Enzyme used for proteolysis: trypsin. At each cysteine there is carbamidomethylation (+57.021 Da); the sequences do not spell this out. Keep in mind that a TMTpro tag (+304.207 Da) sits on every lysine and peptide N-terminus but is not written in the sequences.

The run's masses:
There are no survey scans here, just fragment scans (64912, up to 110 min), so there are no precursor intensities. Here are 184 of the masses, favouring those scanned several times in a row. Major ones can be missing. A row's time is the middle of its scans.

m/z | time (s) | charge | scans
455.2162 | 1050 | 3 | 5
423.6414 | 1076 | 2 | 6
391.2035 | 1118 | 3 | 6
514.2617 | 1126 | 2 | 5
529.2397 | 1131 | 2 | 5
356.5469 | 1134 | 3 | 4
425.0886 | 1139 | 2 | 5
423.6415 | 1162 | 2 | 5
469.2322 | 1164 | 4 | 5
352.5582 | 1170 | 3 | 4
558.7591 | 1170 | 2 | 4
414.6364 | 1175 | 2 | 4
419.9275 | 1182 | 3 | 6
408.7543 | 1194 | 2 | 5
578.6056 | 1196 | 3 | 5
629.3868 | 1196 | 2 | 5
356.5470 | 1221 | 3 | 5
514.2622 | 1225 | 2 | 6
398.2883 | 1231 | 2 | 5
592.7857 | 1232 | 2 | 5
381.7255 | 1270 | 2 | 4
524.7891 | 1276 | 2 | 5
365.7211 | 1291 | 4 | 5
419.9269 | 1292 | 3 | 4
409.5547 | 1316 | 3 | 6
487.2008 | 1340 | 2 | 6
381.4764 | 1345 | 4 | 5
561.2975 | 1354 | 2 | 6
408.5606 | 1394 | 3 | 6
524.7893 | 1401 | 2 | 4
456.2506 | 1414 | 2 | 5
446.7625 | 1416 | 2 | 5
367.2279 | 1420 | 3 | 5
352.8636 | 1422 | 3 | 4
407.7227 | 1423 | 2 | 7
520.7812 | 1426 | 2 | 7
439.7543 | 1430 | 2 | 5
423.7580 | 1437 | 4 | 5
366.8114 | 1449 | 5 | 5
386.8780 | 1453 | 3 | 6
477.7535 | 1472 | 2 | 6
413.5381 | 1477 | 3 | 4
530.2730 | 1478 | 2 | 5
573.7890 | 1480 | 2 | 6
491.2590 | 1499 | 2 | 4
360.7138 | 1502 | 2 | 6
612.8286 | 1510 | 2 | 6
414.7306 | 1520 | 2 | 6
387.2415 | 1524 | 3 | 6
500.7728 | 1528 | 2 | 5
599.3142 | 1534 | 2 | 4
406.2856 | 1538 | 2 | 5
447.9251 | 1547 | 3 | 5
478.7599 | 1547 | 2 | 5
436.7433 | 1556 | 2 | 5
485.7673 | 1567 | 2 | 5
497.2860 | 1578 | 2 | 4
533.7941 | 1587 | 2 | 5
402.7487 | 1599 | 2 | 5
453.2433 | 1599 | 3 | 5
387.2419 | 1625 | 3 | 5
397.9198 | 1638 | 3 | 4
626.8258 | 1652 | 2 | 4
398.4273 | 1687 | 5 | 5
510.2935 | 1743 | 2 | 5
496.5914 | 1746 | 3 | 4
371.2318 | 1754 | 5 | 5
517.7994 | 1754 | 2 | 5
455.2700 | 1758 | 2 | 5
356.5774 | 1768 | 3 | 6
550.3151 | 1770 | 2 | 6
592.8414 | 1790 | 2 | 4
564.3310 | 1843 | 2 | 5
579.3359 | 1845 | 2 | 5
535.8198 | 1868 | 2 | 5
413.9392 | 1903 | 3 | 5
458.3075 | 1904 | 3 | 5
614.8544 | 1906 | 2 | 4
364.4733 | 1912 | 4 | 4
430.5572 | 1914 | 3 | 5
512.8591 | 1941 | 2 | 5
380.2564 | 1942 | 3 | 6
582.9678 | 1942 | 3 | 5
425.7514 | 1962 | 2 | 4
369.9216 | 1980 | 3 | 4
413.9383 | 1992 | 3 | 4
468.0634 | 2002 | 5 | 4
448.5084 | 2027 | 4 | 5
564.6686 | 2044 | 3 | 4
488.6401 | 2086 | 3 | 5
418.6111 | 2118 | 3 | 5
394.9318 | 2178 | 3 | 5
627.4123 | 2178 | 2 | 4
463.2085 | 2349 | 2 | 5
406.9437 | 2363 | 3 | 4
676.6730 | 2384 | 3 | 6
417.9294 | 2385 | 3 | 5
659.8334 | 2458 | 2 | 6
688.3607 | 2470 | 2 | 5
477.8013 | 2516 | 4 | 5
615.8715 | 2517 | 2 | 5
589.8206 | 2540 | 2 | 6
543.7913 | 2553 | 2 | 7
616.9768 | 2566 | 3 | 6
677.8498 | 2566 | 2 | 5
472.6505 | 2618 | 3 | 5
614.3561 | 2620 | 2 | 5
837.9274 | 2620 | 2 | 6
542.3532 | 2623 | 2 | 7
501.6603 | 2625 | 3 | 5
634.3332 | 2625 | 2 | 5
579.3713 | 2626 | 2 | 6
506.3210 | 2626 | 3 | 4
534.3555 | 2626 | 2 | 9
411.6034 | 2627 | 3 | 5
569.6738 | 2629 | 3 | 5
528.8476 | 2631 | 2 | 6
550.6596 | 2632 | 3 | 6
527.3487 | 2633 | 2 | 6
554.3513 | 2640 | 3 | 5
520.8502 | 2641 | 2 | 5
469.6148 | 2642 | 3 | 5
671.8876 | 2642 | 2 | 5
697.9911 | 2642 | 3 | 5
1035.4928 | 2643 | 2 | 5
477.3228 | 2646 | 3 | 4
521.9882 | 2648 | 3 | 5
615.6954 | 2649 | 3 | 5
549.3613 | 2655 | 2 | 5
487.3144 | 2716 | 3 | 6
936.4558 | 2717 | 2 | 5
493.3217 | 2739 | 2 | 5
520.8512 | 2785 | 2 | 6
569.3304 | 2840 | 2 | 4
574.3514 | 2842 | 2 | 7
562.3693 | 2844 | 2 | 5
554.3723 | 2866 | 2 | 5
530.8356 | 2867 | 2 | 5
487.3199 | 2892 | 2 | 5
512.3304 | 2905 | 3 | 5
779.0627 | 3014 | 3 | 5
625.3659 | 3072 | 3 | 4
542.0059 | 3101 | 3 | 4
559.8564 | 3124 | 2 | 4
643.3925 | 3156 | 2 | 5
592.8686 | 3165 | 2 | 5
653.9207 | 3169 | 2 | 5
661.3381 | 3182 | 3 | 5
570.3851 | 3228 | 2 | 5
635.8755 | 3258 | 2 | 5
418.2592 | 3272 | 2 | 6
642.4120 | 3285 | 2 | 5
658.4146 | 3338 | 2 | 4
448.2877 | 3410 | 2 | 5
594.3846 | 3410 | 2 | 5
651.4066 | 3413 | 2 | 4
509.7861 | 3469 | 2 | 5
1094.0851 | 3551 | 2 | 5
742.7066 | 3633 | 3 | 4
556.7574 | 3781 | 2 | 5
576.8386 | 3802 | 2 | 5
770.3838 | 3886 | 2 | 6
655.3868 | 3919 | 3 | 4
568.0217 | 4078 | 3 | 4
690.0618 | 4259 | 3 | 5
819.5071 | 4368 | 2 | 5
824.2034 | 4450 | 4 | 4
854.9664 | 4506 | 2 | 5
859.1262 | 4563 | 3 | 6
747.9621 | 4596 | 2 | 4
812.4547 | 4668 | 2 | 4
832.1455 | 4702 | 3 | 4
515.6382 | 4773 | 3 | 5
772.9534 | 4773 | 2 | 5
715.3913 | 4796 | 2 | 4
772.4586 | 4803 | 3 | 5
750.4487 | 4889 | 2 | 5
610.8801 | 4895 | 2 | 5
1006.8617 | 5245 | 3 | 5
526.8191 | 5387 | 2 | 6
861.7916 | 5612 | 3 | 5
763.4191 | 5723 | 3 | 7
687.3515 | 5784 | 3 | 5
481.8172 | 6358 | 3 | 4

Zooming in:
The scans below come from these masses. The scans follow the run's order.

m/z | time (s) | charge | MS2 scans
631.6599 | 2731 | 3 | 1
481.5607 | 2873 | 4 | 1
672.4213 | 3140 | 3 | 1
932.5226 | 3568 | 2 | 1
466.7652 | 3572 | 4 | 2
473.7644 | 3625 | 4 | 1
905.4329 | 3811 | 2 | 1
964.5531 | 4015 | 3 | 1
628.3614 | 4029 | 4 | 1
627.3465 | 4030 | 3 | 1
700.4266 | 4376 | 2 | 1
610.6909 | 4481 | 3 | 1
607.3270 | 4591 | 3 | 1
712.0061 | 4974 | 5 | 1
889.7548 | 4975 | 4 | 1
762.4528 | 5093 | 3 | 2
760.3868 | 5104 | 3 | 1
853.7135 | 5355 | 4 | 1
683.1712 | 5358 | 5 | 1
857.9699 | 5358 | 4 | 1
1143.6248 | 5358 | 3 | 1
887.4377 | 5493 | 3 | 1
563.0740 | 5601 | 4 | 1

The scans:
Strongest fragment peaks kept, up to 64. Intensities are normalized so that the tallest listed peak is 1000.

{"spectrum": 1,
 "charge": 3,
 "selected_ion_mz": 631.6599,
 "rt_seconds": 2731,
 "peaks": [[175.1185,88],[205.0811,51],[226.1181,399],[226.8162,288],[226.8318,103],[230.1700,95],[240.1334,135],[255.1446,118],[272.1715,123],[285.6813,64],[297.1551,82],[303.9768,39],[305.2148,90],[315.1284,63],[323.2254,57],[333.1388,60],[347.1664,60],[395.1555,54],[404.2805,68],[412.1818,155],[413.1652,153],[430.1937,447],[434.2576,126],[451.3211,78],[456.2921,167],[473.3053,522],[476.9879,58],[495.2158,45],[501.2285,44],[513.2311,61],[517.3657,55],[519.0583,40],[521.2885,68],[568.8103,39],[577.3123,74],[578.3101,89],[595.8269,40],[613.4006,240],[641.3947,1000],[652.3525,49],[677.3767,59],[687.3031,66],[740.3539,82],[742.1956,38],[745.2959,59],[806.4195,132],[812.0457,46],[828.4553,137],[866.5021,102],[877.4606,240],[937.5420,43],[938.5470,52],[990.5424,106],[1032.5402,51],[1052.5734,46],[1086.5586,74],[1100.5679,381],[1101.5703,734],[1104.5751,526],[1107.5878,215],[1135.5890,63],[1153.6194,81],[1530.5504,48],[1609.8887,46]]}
Fragment annotation:
- 205.0811: y2 +GE
- 333.1388: y3 +Q
- 430.1937: y4 +P
- 501.2285: y5 +A
- 740.3539: y8 +PAA
- 473.3053: b2 +PA
- 641.3947: b4 +PA
- 866.5021: b6 +PQ
- 937.5420: b7 +A
- 1052.5734: b8 +D
- 1153.6194: b9 +T
- 315.1284: y3-H2O
- 412.1818: y4-H2O
- 413.1652: y4-NH3
- 1135.5890: b9-H2O
- 613.4006: a4
- 240.1334: internal-APA
- 297.1551: internal-APQ
- 513.2311: internal-PQADT
- 305.2148: intact tag
What it could be:
  PAPAPQADTPAAAPQGE (secure)

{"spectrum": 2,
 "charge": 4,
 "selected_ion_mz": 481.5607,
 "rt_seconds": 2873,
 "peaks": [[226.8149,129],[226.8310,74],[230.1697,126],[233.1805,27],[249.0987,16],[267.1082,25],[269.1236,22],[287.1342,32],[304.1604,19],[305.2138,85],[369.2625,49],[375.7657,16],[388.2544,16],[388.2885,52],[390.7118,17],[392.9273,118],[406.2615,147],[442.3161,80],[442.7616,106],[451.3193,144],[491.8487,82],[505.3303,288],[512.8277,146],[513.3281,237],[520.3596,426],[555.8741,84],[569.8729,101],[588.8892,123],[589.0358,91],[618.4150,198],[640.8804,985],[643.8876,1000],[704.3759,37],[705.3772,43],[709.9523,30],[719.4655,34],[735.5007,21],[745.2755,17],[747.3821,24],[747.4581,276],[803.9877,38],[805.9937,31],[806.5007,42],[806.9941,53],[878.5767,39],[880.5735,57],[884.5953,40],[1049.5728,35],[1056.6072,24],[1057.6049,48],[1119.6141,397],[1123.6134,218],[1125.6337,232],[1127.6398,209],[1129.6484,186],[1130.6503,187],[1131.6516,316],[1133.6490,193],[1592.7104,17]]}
Fragment annotation:
- 451.3193: y1 +K
- 442.3161: y2²⁺ +K
- 491.8487: y3²⁺ +V
- 520.3596: y4²⁺ +G
- 588.8892: y5²⁺ +H
- 392.9273: y5³⁺
- 709.9523: y7²⁺ +LE
- 406.2615: b1 +T
- 505.3303: b2 +V
- 618.4150: b3 +L
- 747.4581: b4 +E
- 442.7616: b5²⁺ +H
- 719.4655: a4
- 305.2138: intact tag
What it could be:
  TVLEHGVKK (secure)

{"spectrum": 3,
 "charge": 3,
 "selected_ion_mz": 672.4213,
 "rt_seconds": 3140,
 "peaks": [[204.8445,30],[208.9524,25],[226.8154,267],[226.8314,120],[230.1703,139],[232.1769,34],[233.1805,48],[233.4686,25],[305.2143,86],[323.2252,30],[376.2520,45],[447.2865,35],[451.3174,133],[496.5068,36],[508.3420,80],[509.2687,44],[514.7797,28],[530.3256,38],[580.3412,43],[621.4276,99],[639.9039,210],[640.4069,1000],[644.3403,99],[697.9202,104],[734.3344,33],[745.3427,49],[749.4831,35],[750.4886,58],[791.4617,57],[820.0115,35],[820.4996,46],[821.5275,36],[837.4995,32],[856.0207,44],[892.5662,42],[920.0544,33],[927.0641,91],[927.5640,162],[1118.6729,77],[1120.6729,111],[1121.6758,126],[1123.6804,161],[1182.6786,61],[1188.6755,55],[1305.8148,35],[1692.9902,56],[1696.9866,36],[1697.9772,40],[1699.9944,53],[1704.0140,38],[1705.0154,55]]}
Fragment annotation:
- 451.3174: y1 +K
- 508.3420: y2 +G
- 621.4276: y3 +L
- 837.4995: y5 +TD
- 820.0115: y10²⁺
- 376.2520: b1 +A
- 447.2865: b2 +A
- 639.9039: b7²⁺
- 305.2143: intact tag
- 640.4069: b7²⁺+i
What it could be:
  AAIKGQTDLGK selected as M+1 (secure)

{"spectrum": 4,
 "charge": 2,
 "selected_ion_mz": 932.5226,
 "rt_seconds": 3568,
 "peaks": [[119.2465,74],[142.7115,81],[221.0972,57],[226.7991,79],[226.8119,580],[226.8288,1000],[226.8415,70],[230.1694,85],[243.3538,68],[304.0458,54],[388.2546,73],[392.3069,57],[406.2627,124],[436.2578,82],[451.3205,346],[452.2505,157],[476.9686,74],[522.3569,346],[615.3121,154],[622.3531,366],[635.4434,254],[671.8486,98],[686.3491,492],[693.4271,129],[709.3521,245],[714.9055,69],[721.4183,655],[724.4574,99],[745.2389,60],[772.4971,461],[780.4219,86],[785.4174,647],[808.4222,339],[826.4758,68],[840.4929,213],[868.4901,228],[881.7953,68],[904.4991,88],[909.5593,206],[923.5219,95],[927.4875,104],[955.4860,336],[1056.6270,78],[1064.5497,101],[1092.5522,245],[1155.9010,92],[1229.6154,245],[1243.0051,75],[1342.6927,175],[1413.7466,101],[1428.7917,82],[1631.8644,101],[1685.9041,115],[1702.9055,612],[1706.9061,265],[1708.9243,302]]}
Fragment annotation:
- 451.3205: y1 +K
- 522.3569: y2 +A
- 635.4434: y3 +L
- 772.4971: y4 +H
- 909.5593: y5 +H
- 1056.6270: y6 +F
- 1428.7917: y10
- 714.9055: y10²⁺
- 436.2578: b1 +M
- 709.3521: b4 +GSE
- 808.4222: b5 +V
- 955.4860: b6 +F
- 1092.5522: b7 +H
- 1229.6154: b8 +H
- 615.3121: b8²⁺
- 1342.6927: b9 +L
- 671.8486: b9²⁺
- 1413.7466: b10 +A
- 780.4219: a5
- 1064.5497: a7
- 923.5219: parent-H2O²⁺
What it could be:
  MGSEVFHHLAK (secure)

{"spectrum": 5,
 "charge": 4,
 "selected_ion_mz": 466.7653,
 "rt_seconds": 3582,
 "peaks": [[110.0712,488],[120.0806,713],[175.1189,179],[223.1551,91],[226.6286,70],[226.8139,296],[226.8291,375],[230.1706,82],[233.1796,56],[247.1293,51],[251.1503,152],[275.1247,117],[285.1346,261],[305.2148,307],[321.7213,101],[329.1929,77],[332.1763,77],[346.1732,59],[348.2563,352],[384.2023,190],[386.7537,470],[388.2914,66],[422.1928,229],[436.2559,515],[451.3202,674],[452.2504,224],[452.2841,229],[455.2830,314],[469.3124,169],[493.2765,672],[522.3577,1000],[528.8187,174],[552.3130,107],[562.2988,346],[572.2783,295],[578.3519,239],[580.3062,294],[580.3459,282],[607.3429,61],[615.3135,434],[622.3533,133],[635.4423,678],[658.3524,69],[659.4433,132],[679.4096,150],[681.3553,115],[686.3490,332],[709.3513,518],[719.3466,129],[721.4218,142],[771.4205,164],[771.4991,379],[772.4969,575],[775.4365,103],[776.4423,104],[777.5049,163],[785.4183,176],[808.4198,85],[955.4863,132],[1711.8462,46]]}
Same neutral mass as scan 4, in a different charge state and at about the same time. The peaks in common include scan 4's b1, b4, b5, b6, y1, y2, y3 and y4.
Fragment annotation:
- 451.3202: y1 +K
- 522.3577: y2 +A
- 635.4423: y3 +L
- 772.4969: y4 +H
- 386.7537: y4²⁺
- 455.2830: y5²⁺ +H
- 528.8187: y6²⁺ +F
- 578.3519: y7²⁺ +V
- 436.2559: b1 +M
- 493.2765: b2 +G
- 580.3062: b3 +S
- 709.3513: b4 +E
- 808.4198: b5 +V
- 955.4863: b6 +F
- 562.2988: b3-H2O
- 552.3130: a3
- 681.3553: a4
- 223.1551: internal-HL-CO
- 247.1293: internal-HH-CO
- 251.1503: internal-HL
- 275.1247: internal-HH
- 285.1346: internal-FH
- 384.2023: internal-VFH
- 422.1928: internal-FHH
- 110.0712: imm. H
- 120.0806: imm. F
- 305.2148: intact tag
What it could be:
  MGSEVFHHLAK (secure)

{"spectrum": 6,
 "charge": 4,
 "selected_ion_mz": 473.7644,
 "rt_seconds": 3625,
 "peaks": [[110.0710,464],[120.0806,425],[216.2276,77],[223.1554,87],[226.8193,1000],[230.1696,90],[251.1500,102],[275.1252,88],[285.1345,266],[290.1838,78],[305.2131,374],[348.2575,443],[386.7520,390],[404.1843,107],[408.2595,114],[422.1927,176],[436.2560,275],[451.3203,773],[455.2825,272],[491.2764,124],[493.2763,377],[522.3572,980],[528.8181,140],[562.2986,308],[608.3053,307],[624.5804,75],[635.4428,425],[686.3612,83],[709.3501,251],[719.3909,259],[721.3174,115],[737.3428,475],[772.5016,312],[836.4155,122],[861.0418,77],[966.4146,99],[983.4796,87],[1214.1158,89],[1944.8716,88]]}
Compared with scan 5, this peptide measures about 28.00 Da heavier. The peaks in common include scan 5's b2, y1, y2, y3, y4, y4²⁺, y5²⁺ and y6²⁺. Shifted by that mass: that scan's b3 to 608.3053, b4 to 737.3428, b5 to 836.4155, b6 to 983.4796.
Fragment annotation:
- 451.3203: y1 +K
- 522.3572: y2 +A
- 635.4428: y3 +L
- 772.5016: y4 +H
- 386.7520: y4²⁺
- 455.2825: y5²⁺ +H
- 528.8181: y6²⁺ +F
- 436.2560: b1 +M
- 493.2763: b2 +G
- 608.3053: b3 +S[+27.9949]
- 737.3428: b4 +E
- 836.4155: b5 +V
- 983.4796: b6 +F
- 408.2595: a1
- 709.3501: a4
- 223.1554: internal-HL-CO
- 251.1500: internal-HL
- 275.1252: internal-HH
- 285.1345: internal-FH
- 422.1927: internal-FHH
- 110.0710: imm. H
- 120.0806: imm. F
- 305.2131: intact tag
What it could be:
  MGS[+27.9949]EVFHHLAK (probable)

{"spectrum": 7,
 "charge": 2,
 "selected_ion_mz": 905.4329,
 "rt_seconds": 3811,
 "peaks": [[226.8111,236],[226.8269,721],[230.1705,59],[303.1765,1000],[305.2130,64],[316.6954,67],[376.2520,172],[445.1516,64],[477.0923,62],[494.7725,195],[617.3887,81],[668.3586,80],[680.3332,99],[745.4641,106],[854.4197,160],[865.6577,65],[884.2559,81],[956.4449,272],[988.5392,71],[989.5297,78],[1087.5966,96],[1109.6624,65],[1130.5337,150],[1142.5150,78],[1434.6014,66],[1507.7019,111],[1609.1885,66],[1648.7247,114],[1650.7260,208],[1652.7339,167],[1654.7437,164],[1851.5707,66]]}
Fragment annotation:
- 303.1765: y2 +QR
- 680.3332: y5 +VYD
- 956.4449: y7 +FE
- 1142.5150: y9 +AD
- 1434.6014: y11 +YE
- 376.2520: b1 +A
- 668.3586: b3 +YE
- 854.4197: b5 +AD
- 1130.5337: b7 +FE
- 1507.7019: b10 +VYD
- 305.2130: intact tag
What it could be:
  AYEADFEVYDQR (probable)

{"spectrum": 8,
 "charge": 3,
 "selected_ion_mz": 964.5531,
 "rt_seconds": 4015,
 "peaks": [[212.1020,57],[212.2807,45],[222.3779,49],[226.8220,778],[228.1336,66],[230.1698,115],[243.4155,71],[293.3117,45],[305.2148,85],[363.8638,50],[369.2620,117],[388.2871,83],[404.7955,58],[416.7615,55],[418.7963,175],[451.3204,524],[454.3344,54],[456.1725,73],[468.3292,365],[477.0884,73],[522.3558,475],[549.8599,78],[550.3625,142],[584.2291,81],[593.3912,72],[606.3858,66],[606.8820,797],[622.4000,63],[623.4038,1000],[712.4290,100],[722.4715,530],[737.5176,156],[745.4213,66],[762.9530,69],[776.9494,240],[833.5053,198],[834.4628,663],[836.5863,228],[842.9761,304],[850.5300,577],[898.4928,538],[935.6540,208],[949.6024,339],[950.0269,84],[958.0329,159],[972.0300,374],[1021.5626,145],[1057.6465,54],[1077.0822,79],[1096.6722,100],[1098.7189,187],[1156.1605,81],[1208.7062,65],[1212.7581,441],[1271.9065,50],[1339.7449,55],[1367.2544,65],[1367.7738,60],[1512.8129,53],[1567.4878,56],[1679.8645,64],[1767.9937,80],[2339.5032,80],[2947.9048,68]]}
Fragment annotation:
- 451.3204: y1 +K
- 522.3558: y2 +A
- 623.4038: y3 +T
- 722.4715: y4 +V
- 850.5300: y5 +Q
- 949.6024: y6 +V
- 1096.6722: y7 +F
- 1339.7449: y9 +DQ
- 737.5176: b1 +K
- 369.2620: b1²⁺
- 836.5863: b2 +V
- 418.7963: b2²⁺
- 935.6540: b3 +V
- 468.3292: b3²⁺
- 1098.7189: b4 +Y
- 549.8599: b4²⁺
- 1212.7581: b5 +N
- 606.8820: b5²⁺
- 712.4290: b7²⁺ +PN
- 776.9494: b8²⁺ +E
- 834.4628: b9²⁺ +D
- 898.4928: b10²⁺ +Q
- 972.0300: b11²⁺ +F
- 1021.5626: b12²⁺ +V
- 606.3858: y3-NH3
- 833.5053: y5-NH3
- 416.7615: y5-H2O²⁺
- 1077.0822: b13-NH3²⁺
- 212.1020: internal-NP
- 228.1336: internal-VQ
- 456.1725: internal-PNED
- 584.2291: internal-PNEDQ
- 305.2148: intact tag
What it could be:
  KVVYNPNEDQFVQVTAK (secure)

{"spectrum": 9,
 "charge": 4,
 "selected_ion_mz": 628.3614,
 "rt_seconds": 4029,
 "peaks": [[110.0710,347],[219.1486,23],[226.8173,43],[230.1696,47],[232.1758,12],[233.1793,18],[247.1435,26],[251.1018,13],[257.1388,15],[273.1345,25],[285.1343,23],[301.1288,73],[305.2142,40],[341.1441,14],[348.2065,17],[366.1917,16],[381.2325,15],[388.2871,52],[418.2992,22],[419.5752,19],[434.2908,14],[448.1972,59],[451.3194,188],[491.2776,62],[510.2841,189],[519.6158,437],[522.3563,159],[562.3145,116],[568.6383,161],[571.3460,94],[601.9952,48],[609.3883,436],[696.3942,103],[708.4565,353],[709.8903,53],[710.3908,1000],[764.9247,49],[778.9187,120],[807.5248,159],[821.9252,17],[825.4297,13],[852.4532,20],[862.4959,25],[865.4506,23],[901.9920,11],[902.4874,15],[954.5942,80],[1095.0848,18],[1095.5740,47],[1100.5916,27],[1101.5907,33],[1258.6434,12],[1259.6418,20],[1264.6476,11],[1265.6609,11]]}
Fragment annotation:
- 451.3194: y1 +K
- 522.3563: y2 +A
- 609.3883: y3 +S
- 708.4565: y4 +V
- 807.5248: y5 +V
- 954.5942: y6 +F
- 491.2776: b2 +GE
- 562.3145: b3 +A
- 571.3460: b5²⁺ +FK
- 710.3908: b7²⁺ +DY
- 778.9187: b8²⁺ +H
- 519.6158: b8³⁺
- 852.4532: b9²⁺ +F
- 568.6383: b9³⁺
- 901.9920: b10²⁺ +V
- 434.2908: y1-NH3
- 219.1486: internal-FV-CO
- 247.1435: internal-FV
- 257.1388: internal-HF-CO
- 273.1345: internal-YH-CO
- 285.1343: internal-HF
- 301.1288: internal-YH
- 448.1972: internal-YHF
- 110.0710: imm. H
- 305.2142: intact tag
- 902.4874: b10²⁺+i
What it could be:
  GEAFKDYHFVVSAK (secure)

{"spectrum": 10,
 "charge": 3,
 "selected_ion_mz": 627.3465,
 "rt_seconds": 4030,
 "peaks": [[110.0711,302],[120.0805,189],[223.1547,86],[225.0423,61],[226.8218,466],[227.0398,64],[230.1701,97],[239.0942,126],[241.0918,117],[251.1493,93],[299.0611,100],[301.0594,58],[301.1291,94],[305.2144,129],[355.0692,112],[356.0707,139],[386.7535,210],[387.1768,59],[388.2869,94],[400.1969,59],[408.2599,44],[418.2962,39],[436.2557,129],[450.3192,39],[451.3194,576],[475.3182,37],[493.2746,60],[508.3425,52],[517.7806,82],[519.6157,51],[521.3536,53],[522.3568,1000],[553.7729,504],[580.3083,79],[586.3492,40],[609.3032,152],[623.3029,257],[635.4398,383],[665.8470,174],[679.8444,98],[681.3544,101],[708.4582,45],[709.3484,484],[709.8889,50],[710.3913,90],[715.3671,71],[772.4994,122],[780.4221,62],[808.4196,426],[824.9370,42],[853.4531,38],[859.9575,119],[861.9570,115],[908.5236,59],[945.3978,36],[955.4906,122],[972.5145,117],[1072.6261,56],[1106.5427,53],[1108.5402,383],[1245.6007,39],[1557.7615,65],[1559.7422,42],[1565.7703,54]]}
Relative to scan 5, the neutral mass is about 15.99 Da heavier. Shared peaks include that scan's b4, b5, b6, y1, y2, y3, y4 and y4²⁺. Shifted by that mass, divided by the ion's charge: that scan's y7²⁺ to 586.3492.
Fragment annotation:
- 451.3194: y1 +K
- 522.3568: y2 +A
- 635.4398: y3 +L
- 772.4994: y4 +H
- 386.7535: y4²⁺
- 1072.6261: y6 +FH[+15.9949]
- 586.3492: y7²⁺ +V
- 436.2557: b1 +M
- 493.2746: b2 +G
- 580.3083: b3 +S
- 709.3484: b4 +E
- 808.4196: b5 +V
- 955.4906: b6 +F
- 1108.5402: b7 +H[+15.9949]
- 1245.6007: b8 +H
- 623.3029: b8²⁺
- 679.8444: b9²⁺ +L
- 715.3671: b10²⁺ +A
- 908.5236: y5-NH3
- 408.2599: a1
- 681.3544: a4
- 780.4221: a5
- 223.1547: internal-HL-CO
- 251.1493: internal-HL
- 301.1291: internal-FH[+15.9949]
- 400.1969: internal-VFH[+15.9949]
- 110.0711: imm. H
- 120.0805: imm. F
- 305.2144: intact tag
What it could be:
  MGSEVFH[+15.9949]HLAK (probable)

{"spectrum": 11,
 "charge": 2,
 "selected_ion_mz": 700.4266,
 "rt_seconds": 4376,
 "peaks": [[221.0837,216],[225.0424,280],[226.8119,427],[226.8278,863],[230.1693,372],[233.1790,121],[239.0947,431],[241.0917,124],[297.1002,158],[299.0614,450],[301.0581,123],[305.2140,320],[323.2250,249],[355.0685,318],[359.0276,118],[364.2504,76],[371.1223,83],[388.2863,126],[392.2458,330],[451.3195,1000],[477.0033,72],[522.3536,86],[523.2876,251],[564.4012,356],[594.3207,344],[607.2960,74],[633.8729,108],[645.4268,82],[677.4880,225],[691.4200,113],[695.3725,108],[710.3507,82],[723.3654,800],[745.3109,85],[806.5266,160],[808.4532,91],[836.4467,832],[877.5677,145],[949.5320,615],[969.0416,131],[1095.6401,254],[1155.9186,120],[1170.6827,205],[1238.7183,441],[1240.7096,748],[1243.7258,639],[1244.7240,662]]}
Fragment annotation:
- 451.3195: y1 +K
- 564.4012: y2 +L
- 677.4880: y3 +L
- 806.5266: y4 +E
- 877.5677: y5 +A
- 392.2458: b1 +S
- 523.2876: b2 +M
- 594.3207: b3 +A
- 723.3654: b4 +E
- 836.4467: b5 +L
- 949.5320: b6 +L
- 364.2504: a1
- 695.3725: a4
- 808.4532: a5
- 691.4200: parent-H2O²⁺
- 305.2140: intact tag
What it could be:
  SMAELLK (secure)

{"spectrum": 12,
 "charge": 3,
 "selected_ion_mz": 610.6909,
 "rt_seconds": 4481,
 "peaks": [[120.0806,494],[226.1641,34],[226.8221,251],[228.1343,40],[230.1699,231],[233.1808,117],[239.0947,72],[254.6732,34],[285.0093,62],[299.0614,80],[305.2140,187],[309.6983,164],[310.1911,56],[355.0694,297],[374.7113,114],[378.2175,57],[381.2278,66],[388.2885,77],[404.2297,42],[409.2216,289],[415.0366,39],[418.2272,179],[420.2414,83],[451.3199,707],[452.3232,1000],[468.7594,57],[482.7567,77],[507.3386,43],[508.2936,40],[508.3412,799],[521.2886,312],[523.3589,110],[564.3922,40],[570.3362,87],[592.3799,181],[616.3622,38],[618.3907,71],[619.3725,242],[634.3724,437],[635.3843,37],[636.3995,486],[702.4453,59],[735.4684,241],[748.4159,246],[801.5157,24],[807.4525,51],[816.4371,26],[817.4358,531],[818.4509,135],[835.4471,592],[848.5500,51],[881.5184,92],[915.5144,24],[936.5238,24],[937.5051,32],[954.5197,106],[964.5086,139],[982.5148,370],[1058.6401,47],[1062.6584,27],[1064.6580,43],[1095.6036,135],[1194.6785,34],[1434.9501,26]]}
Fragment annotation:
- 451.3199: y1 +K
- 226.1641: y1²⁺
- 508.3412: y2 +G
- 254.6732: y2²⁺
- 636.3995: y3 +Q
- 735.4684: y4 +V
- 848.5500: y5 +L
- 420.2414: b1 +D
- 521.2886: b2 +T
- 634.3724: b3 +I
- 748.4159: b4 +N
- 835.4471: b5 +S
- 982.5148: b6 +F
- 1095.6036: b7 +L
- 1194.6785: b8 +V
- 618.3907: y3-H2O
- 619.3725: y3-NH3
- 310.1911: y3-NH3²⁺
- 616.3622: b3-H2O
- 817.4358: b5-H2O
- 964.5086: b6-H2O
- 807.4525: a5
- 954.5197: a6
- 228.1343: internal-IN
- 120.0806: imm. F
- 305.2140: intact tag
What it could be:
  DTINSFLVQGK (secure)

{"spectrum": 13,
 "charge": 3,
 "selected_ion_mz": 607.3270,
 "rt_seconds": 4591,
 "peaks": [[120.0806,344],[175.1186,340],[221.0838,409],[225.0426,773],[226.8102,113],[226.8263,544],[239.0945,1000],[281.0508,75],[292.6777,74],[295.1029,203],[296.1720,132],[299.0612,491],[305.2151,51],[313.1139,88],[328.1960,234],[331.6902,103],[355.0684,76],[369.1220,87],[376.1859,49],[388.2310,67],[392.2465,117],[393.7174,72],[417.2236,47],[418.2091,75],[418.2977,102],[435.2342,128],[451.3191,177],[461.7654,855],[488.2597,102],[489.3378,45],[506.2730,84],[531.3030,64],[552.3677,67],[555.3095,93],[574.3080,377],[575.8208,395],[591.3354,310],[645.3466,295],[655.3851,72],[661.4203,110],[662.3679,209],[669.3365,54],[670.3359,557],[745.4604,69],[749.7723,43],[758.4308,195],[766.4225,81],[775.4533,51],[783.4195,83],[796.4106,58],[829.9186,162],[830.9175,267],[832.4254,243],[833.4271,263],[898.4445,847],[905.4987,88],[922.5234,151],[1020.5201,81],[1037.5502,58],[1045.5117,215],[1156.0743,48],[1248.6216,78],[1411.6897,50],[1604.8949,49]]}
Fragment annotation:
- 175.1186: y1 +R
- 591.3354: y4 +PYR
- 296.1720: y4²⁺
- 662.3679: y5 +A
- 331.6902: y5²⁺
- 775.4533: y6 +L
- 388.2310: y6²⁺
- 922.5234: y7 +F
- 461.7654: y7²⁺
- 1037.5502: y8 +D
- 575.8208: y9²⁺ +L
- 392.2465: b1 +S
- 555.3095: b2 +Y
- 670.3359: b3 +D
- 783.4195: b4 +L
- 898.4445: b5 +D
- 1045.5117: b6 +F
- 574.3080: y4-NH3
- 645.3466: y5-NH3
- 758.4308: y6-NH3
- 905.4987: y7-NH3
- 1020.5201: y8-NH3
- 1411.6897: y11-NH3
- 376.1859: internal-LDF
- 417.2236: internal-PYR
- 488.2597: internal-APYR
- 120.0806: imm. F
- 305.2151: intact tag
What it could be:
  SYDLDFLAPYRR (secure)

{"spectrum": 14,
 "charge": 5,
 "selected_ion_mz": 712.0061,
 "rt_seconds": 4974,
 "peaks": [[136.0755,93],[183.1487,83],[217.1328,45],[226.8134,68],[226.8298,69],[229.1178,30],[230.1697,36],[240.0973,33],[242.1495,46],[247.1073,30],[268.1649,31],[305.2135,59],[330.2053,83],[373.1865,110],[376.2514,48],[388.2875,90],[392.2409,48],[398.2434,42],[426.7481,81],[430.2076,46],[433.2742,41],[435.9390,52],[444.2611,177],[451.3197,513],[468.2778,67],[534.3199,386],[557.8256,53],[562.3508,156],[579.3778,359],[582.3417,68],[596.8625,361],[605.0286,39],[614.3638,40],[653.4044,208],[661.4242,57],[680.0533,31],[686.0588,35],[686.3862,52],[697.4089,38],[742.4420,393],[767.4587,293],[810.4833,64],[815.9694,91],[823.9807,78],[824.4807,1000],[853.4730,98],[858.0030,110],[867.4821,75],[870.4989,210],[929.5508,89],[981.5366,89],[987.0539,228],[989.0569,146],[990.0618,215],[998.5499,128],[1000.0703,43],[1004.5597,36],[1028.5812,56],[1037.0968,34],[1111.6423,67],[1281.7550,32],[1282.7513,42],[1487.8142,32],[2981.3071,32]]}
Fragment annotation:
- 451.3197: y1 +K
- 579.3778: y2 +Q
- 742.4420: y3 +Y
- 870.4989: y4 +Q
- 998.5499: y5 +Q
- 1111.6423: y6 +L
- 376.2514: b1 +A
- 433.2742: b2 +G
- 534.3199: b3 +T
- 596.8625: b6²⁺ +PEK
- 653.4044: b7²⁺ +L
- 767.4587: b9²⁺ +DL
- 824.4807: b10²⁺ +N
- 929.5508: b12²⁺ +PI
- 1037.0968: b15²⁺ +GTG
- 562.3508: y2-NH3
- 853.4730: y4-NH3
- 981.5366: y5-NH3
- 815.9694: b10-NH3²⁺
- 1000.0703: b14-NH3²⁺
- 1028.5812: b15-NH3²⁺
- 229.1178: internal-LD
- 242.1495: internal-QL
- 268.1649: internal-PIG
- 373.1865: internal-PFQ
- 430.2076: internal-GPFQ
- 661.4242: internal-KLD
- 136.0755: imm. Y
- 305.2135: intact tag
What it could be:
  AGTPEKLDLNPIGTGPFQLQQYQK (secure)

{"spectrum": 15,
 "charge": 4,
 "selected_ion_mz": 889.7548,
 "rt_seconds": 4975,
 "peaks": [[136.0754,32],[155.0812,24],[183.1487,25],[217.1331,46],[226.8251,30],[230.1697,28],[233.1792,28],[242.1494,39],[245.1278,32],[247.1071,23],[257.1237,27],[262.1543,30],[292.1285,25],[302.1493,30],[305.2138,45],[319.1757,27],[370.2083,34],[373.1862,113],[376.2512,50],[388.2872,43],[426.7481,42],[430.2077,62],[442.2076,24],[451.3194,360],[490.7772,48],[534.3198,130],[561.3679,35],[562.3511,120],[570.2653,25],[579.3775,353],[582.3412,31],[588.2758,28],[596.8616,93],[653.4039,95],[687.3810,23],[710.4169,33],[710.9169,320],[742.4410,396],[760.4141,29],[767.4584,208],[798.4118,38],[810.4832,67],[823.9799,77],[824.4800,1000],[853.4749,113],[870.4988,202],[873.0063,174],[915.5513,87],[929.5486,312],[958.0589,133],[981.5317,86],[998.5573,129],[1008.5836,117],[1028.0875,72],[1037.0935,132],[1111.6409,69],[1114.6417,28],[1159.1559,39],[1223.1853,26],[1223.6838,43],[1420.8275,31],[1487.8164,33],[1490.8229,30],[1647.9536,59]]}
Same neutral mass as scan 14, at another charge and at about the same time. Recurring here: scan 14's b12²⁺, b15²⁺, y1, y2, y3, y4, y5 and y6.
Fragment annotation:
- 451.3194: y1 +K
- 579.3775: y2 +Q
- 742.4410: y3 +Y
- 870.4988: y4 +Q
- 998.5573: y5 +Q
- 1111.6409: y6 +L
- 376.2512: b1 +A
- 534.3198: b3 +GT
- 760.4141: b5 +PE
- 596.8616: b6²⁺ +K
- 653.4039: b7²⁺ +L
- 1420.8275: b8 +D
- 710.9169: b8²⁺
- 767.4584: b9²⁺ +L
- 1647.9536: b10 +N
- 824.4800: b10²⁺
- 873.0063: b11²⁺ +P
- 929.5486: b12²⁺ +I
- 958.0589: b13²⁺ +G
- 1008.5836: b14²⁺ +T
- 1037.0935: b15²⁺ +G
- 1159.1559: b17²⁺ +PF
- 1223.1853: b18²⁺ +Q
- 561.3679: y2-H2O
- 562.3511: y2-NH3
- 853.4749: y4-NH3
- 981.5317: y5-NH3
- 1028.0875: b15-H2O²⁺
- 155.0812: internal-GP
- 217.1331: internal-PF-CO
- 242.1494: internal-QL
- 245.1278: internal-PF
- 257.1237: internal-QQ
- 292.1285: internal-QY
- 302.1493: internal-GPF
- 370.2083: internal-QLQ
- 373.1862: internal-PFQ
- 430.2077: internal-GPFQ
- 136.0754: imm. Y
- 305.2138: intact tag
- 1223.6838: b18²⁺+i
What it could be:
  AGTPEKLDLNPIGTGPFQLQQYQK (secure)

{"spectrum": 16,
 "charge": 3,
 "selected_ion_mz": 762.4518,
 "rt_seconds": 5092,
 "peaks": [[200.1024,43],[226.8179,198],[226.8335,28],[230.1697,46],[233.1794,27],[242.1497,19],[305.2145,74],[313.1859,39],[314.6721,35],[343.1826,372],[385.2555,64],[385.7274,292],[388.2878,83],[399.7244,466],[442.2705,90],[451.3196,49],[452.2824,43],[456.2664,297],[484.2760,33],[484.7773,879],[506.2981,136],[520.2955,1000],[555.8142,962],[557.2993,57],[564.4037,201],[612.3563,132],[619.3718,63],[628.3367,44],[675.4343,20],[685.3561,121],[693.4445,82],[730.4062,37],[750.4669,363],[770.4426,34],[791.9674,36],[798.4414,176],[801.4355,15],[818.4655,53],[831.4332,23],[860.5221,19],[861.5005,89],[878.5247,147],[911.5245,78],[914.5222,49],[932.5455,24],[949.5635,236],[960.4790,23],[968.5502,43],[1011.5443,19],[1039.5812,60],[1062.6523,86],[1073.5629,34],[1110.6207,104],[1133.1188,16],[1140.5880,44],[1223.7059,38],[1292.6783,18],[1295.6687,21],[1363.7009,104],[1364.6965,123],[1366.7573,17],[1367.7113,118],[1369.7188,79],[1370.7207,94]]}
Fragment annotation:
- 564.4037: y2 +KL
- 693.4445: y3 +E
- 750.4669: y4 +G
- 878.5247: y5 +Q
- 949.5635: y6 +A
- 1062.6523: y7 +L
- 442.2705: b1 +H
- 557.2993: b2 +D
- 628.3367: b3 +A
- 314.6721: b3²⁺
- 685.3561: b4 +G
- 343.1826: b4²⁺
- 798.4414: b5 +L
- 399.7244: b5²⁺
- 911.5245: b6 +L
- 456.2664: b6²⁺
- 968.5502: b7 +G
- 484.7773: b7²⁺
- 1039.5812: b8 +A
- 520.2955: b8²⁺
- 1110.6207: b9 +A
- 555.8142: b9²⁺
- 1223.7059: b10 +L
- 612.3563: b10²⁺
- 675.4343: y3-H2O
- 860.5221: y5-H2O
- 861.5005: y5-NH3
- 770.4426: a5
- 200.1024: internal-AQ
- 242.1497: internal-AGL
- 313.1859: internal-LAQ
- 619.3718: internal-GEK
- 305.2145: intact tag
What it could be:
  HDAGLLGAALLAQGEKL (secure)
Probably co-isolated: FIESVMEPLR [z=2] - y3 385.2555, y7 831.4332, y8 960.4790, b6 1011.5443, y9 1073.5629, b7 1140.5880

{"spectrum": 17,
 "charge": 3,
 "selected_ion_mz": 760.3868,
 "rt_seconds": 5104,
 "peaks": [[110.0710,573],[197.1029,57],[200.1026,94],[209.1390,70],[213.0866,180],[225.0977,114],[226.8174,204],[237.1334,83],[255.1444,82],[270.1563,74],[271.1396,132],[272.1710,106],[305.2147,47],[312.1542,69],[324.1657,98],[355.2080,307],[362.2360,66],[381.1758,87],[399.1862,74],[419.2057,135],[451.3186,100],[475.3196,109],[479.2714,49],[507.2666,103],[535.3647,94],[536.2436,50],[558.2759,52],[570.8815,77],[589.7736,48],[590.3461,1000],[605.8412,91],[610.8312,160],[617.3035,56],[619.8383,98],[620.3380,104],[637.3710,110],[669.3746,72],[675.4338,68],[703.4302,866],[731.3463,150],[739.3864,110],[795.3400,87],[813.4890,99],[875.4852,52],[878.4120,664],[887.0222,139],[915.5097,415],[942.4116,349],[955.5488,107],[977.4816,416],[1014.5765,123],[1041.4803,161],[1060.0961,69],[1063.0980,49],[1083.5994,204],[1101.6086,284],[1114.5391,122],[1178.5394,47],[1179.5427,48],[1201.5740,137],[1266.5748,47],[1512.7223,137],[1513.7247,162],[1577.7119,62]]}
Fragment annotation:
- 272.1710: y2 +PR
- 419.2057: y3 +M[+15.9949]
- 795.3400: y6 +NFD
- 942.4116: y7 +F
- 1041.4803: y8 +V
- 1178.5394: y9 +H
- 589.7736: y9²⁺
- 362.2360: b1 +G
- 475.3196: b2 +I
- 590.3461: b3 +D
- 703.4302: b4 +I
- 915.5097: b6 +PD
- 1014.5765: b7 +V
- 1101.6086: b8 +S
- 619.8383: b9²⁺ +H
- 669.3746: b10²⁺ +V
- 255.1444: y2-NH3
- 355.2080: y3-CH4SO
- 617.3035: y5-CH4SO
- 731.3463: y6-CH4SO
- 878.4120: y7-CH4SO
- 977.4816: y8-CH4SO
- 1114.5391: y9-CH4SO
- 1201.5740: y10-CH4SO
- 1512.7223: y13-CH4SO
- 1083.5994: b8-H2O
- 610.8312: b9-H2O²⁺
- 675.4338: a4
- 197.1029: internal-SH-CO
- 209.1390: internal-HV-CO
- 213.0866: internal-PD
- 225.0977: internal-SH
- 237.1334: internal-HV
- 312.1542: internal-PDV
- 324.1657: internal-VSH
- 399.1862: internal-PDVS
- 536.2436: internal-PDVSH
- 110.0710: imm. H
- 305.2147: intact tag
- 620.3380: b9²⁺+i
- 1179.5427: y9+i
- 1513.7247: y13-CH4SO+i
What it could be:
  GIDIPDVSHVFNFDM[+15.9949]PR (secure)

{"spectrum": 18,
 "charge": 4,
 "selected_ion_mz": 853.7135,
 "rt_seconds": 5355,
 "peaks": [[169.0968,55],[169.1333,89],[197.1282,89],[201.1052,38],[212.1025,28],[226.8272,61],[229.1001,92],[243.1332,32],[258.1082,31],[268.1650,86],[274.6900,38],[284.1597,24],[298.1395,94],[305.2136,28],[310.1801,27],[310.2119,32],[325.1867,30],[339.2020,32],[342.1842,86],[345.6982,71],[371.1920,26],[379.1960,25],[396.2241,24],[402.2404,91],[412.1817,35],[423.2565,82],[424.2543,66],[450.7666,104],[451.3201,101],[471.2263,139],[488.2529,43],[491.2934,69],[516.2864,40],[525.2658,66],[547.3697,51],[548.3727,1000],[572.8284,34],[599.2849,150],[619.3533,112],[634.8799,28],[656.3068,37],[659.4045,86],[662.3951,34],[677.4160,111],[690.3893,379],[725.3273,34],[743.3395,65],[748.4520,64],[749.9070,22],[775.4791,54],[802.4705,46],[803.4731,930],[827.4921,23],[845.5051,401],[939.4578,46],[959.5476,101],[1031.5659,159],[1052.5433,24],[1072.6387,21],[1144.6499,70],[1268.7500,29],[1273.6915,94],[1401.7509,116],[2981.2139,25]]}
Fragment annotation:
- 451.3201: y1 +K
- 548.3727: y2 +P
- 274.6900: y2²⁺
- 677.4160: y3 +E
- 748.4520: y4 +A
- 845.5051: y5 +P
- 423.2565: y5²⁺
- 959.5476: y6 +N
- 1072.6387: y7 +I
- 1268.7500: y9 +PV
- 634.8799: y9²⁺
- 491.2934: b1 +W
- 619.3533: b2 +Q
- 690.3893: b3 +A
- 803.4731: b4 +L
- 1031.5659: b6 +PM
- 1144.6499: b7 +L
- 1273.6915: b8 +E
- 1401.7509: b9 +Q
- 659.4045: y3-H2O
- 827.4921: y5-H2O
- 662.3951: a3
- 775.4791: a4
- 169.0968: internal-PA
- 169.1333: internal-PV-CO
- 197.1282: internal-PV
- 201.1052: internal-PM-CO
- 212.1025: internal-NP
- 229.1001: internal-PM
- 243.1332: internal-LE
- 258.1082: internal-EQ
- 268.1650: internal-PVA
- 284.1597: internal-SPV
- 298.1395: internal-PAE
- 310.2119: internal-PVI
- 325.1867: internal-QPV
- 339.2020: internal-PVAA
- 342.1842: internal-LPM
- 371.1920: internal-LEQ
- 396.2241: internal-QPVA
- 412.1817: internal-NPAE
- 424.2543: internal-PVIN
- 471.2263: internal-PMLE
- 525.2658: internal-PVAAGE
- 599.2849: internal-PMLEQ
- 305.2136: intact tag
What it could be:
  WQALPMLEQPVAAGEMSPVINPAEPK (secure)

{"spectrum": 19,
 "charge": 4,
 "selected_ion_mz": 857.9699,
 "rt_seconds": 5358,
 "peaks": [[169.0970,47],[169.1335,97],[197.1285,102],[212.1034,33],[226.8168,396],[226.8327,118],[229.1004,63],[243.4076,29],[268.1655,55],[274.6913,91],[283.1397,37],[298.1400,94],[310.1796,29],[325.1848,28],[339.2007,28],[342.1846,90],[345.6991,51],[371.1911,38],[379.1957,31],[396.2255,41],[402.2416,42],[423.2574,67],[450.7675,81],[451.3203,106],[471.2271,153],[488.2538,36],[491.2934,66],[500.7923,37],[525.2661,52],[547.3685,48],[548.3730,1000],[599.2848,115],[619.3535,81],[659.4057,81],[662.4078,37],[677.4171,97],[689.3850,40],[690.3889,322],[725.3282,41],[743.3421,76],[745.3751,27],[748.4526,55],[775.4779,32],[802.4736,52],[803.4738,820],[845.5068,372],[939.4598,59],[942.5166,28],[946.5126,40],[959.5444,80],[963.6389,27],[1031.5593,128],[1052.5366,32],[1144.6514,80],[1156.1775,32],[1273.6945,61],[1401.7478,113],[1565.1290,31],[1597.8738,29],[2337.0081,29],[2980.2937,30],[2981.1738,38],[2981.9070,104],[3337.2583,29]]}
Fragment annotation:
- 451.3203: y1 +K
- 548.3730: y2 +P
- 274.6913: y2²⁺
- 677.4171: y3 +E
- 748.4526: y4 +A
- 845.5068: y5 +P
- 423.2574: y5²⁺
- 959.5444: y6 +N
- 491.2934: b1 +W
- 619.3535: b2 +Q
- 690.3889: b3 +A
- 803.4738: b4 +L
- 1031.5593: b6 +PM
- 1144.6514: b7 +L
- 1273.6945: b8 +E
- 1401.7478: b9 +Q
- 1597.8738: b11 +PV
- 659.4057: y3-H2O
- 942.5166: y6-NH3
- 775.4779: a4
- 169.0970: internal-PA
- 169.1335: internal-PV-CO
- 197.1285: internal-PV
- 212.1034: internal-NP
- 229.1004: internal-PM
- 268.1655: internal-PVA
- 283.1397: internal-NPA
- 298.1400: internal-PAE
- 325.1848: internal-QPV
- 339.2007: internal-PVAA
- 342.1846: internal-LPM
- 371.1911: internal-LEQ
- 396.2255: internal-QPVA
- 471.2271: internal-PMLE
- 525.2661: internal-PVAAGE
- 599.2848: internal-PMLEQ
What it could be:
  WQALPMLEQPVAAGEM[+15.9949]SPVINPAEPK selected as M+1 (probable)

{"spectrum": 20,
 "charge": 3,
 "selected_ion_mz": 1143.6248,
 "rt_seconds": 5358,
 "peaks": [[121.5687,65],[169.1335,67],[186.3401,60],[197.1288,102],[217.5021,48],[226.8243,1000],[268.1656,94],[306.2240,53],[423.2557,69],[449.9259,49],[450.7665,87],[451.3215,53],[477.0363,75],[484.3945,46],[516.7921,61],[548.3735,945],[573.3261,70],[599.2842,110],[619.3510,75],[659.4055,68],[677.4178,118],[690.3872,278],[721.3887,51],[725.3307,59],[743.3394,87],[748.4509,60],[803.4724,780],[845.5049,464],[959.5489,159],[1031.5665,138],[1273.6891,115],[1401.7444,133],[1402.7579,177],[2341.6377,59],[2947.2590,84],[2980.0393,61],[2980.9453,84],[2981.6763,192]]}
Fragment annotation:
- 451.3215: y1 +K
- 548.3735: y2 +P
- 677.4178: y3 +E
- 748.4509: y4 +A
- 845.5049: y5 +P
- 423.2557: y5²⁺
- 959.5489: y6 +N
- 619.3510: b2 +WQ
- 690.3872: b3 +A
- 803.4724: b4 +L
- 1031.5665: b6 +PM
- 1273.6891: b8 +LE
- 1401.7444: b9 +Q
- 659.4055: y3-H2O
- 169.1335: internal-PV-CO
- 197.1288: internal-PV
- 268.1656: internal-PVA
- 599.2842: internal-PMLEQ
- 1402.7579: b9+i
What it could be:
  WQALPMLEQPVAAGEM[+15.9949]SPVINPAEPK selected as M+1 (favoured)

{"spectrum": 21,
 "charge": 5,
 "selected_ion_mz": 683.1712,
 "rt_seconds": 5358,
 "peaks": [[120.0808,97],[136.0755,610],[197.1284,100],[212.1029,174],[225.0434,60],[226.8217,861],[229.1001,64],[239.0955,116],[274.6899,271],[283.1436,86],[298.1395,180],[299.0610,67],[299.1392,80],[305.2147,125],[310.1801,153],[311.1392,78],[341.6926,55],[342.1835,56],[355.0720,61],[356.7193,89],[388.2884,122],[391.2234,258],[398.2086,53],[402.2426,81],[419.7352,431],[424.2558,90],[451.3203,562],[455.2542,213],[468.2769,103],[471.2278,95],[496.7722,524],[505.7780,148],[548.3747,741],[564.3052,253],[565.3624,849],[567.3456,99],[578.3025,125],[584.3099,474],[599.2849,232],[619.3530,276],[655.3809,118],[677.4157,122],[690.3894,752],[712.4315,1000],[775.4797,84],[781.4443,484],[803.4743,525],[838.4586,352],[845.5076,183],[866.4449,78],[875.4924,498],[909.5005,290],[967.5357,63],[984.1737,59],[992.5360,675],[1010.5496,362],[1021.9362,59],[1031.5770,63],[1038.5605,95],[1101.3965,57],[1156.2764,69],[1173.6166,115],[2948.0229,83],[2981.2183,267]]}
Same neutral mass as scan 18, at another charge and at about the same time. Recurring here: that scan's b3, b4, b6, y1, y2, y2²⁺, y3 and y5.
Fragment annotation:
- 451.3203: y1 +K
- 548.3747: y2 +P
- 274.6899: y2²⁺
- 677.4157: y3 +E
- 845.5076: y5 +PA
- 619.3530: b2 +WQ
- 690.3894: b3 +A
- 803.4743: b4 +L
- 1031.5770: b6 +PM
- 775.4797: a4
- 298.1395: internal-PAE
- 342.1835: internal-LPM
- 424.2558: internal-PVIN
- 471.2278: internal-PMLE
- 599.2849: internal-PMLEQ
- 305.2147: intact tag
What it could be:
  WQALPMLEQPVAAGEMSPVINPAEPK (probable)
Probably co-isolated: YVDVGATYYFNK [z=3] - y2 565.3624, b2 567.3456, y3 712.4315, b4 781.4443, b5 838.4586, y4 875.4924, b6 909.5005, b7 1010.5496, y5 1038.5605, b8 1173.6166

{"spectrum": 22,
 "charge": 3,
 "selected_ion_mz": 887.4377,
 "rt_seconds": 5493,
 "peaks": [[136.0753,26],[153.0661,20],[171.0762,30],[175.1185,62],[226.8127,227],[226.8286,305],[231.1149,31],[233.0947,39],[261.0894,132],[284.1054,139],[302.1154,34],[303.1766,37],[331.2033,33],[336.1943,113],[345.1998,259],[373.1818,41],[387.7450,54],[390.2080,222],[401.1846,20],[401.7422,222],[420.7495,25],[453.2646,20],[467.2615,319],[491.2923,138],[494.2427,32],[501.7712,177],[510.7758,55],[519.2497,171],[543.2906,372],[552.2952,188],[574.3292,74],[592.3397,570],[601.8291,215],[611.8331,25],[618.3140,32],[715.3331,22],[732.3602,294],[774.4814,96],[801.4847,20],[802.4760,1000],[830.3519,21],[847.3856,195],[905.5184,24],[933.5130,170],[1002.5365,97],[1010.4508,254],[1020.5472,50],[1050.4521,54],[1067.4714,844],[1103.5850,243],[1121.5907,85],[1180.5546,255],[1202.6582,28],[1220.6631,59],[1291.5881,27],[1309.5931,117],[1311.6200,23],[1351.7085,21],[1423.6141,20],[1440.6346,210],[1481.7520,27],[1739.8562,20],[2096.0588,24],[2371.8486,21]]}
Fragment annotation:
- 175.1185: y1 +R
- 303.1766: y2 +Q
- 390.2080: y3 +S
- 519.2497: y4 +E
- 618.3140: y5 +V
- 732.3602: y6 +N
- 847.3856: y7 +D
- 1010.4508: y8 +Y
- 1067.4714: y9 +G
- 1180.5546: y10 +I
- 1309.5931: y11 +E
- 1440.6346: y12 +M
- 491.2923: b1 +W
- 592.3397: b2 +T
- 802.4760: b4 +PI
- 933.5130: b5 +M
- 1020.5472: b6 +S
- 1121.5907: b7 +T
- 1220.6631: b8 +V
- 1351.7085: b9 +M
- 373.1818: y3-NH3
- 715.3331: y6-NH3
- 1050.4521: y9-NH3
- 1291.5881: y11-H2O
- 1423.6141: y12-NH3
- 574.3292: b2-H2O
- 1002.5365: b6-H2O
- 1103.5850: b7-H2O
- 1202.6582: b8-H2O
- 774.4814: a4
- 905.5184: a5
- 231.1149: internal-VM
- 233.0947: internal-ME-CO
- 261.0894: internal-ME
- 136.0753: imm. Y
What it could be:
  WTPIMSTVMEIGYDNVESQR (secure)

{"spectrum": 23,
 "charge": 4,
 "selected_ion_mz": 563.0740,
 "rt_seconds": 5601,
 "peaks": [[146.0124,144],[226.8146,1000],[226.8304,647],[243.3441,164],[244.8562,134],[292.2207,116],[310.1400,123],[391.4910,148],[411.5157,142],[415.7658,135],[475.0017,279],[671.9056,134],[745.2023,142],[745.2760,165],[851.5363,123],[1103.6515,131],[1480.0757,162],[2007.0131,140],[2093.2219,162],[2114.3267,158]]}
Fragment annotation: no ion series assigned
What it could be: unknown

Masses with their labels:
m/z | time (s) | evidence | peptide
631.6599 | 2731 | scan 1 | PAPAPQADTPAAAPQGE
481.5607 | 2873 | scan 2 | TVLEHGVKK
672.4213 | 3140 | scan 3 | AAIKGQTDLGK selected as M+1
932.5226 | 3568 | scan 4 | MGSEVFHHLAK
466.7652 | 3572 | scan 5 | MGSEVFHHLAK
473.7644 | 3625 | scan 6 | MGS[+27.9949]EVFHHLAK
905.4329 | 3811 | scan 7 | AYEADFEVYDQR
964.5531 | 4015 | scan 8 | KVVYNPNEDQFVQVTAK
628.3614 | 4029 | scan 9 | GEAFKDYHFVVSAK
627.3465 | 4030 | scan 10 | MGSEVFH[+15.9949]HLAK
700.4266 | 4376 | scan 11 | SMAELLK
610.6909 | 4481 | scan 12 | DTINSFLVQGK
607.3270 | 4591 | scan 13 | SYDLDFLAPYRR
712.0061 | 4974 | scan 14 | AGTPEKLDLNPIGTGPFQLQQYQK
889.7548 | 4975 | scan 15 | AGTPEKLDLNPIGTGPFQLQQYQK
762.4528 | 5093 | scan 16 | HDAGLLGAALLAQGEKL
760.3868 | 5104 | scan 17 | GIDIPDVSHVFNFDM[+15.9949]PR
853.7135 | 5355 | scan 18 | WQALPMLEQPVAAGEMSPVINPAEPK
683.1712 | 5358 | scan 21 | WQALPMLEQPVAAGEMSPVINPAEPK
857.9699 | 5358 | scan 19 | WQALPMLEQPVAAGEM[+15.9949]SPVINPAEPK selected as M+1
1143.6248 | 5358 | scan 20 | WQALPMLEQPVAAGEM[+15.9949]SPVINPAEPK selected as M+1 (uncertain)
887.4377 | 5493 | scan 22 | WTPIMSTVMEIGYDNVESQR
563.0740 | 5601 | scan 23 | unknown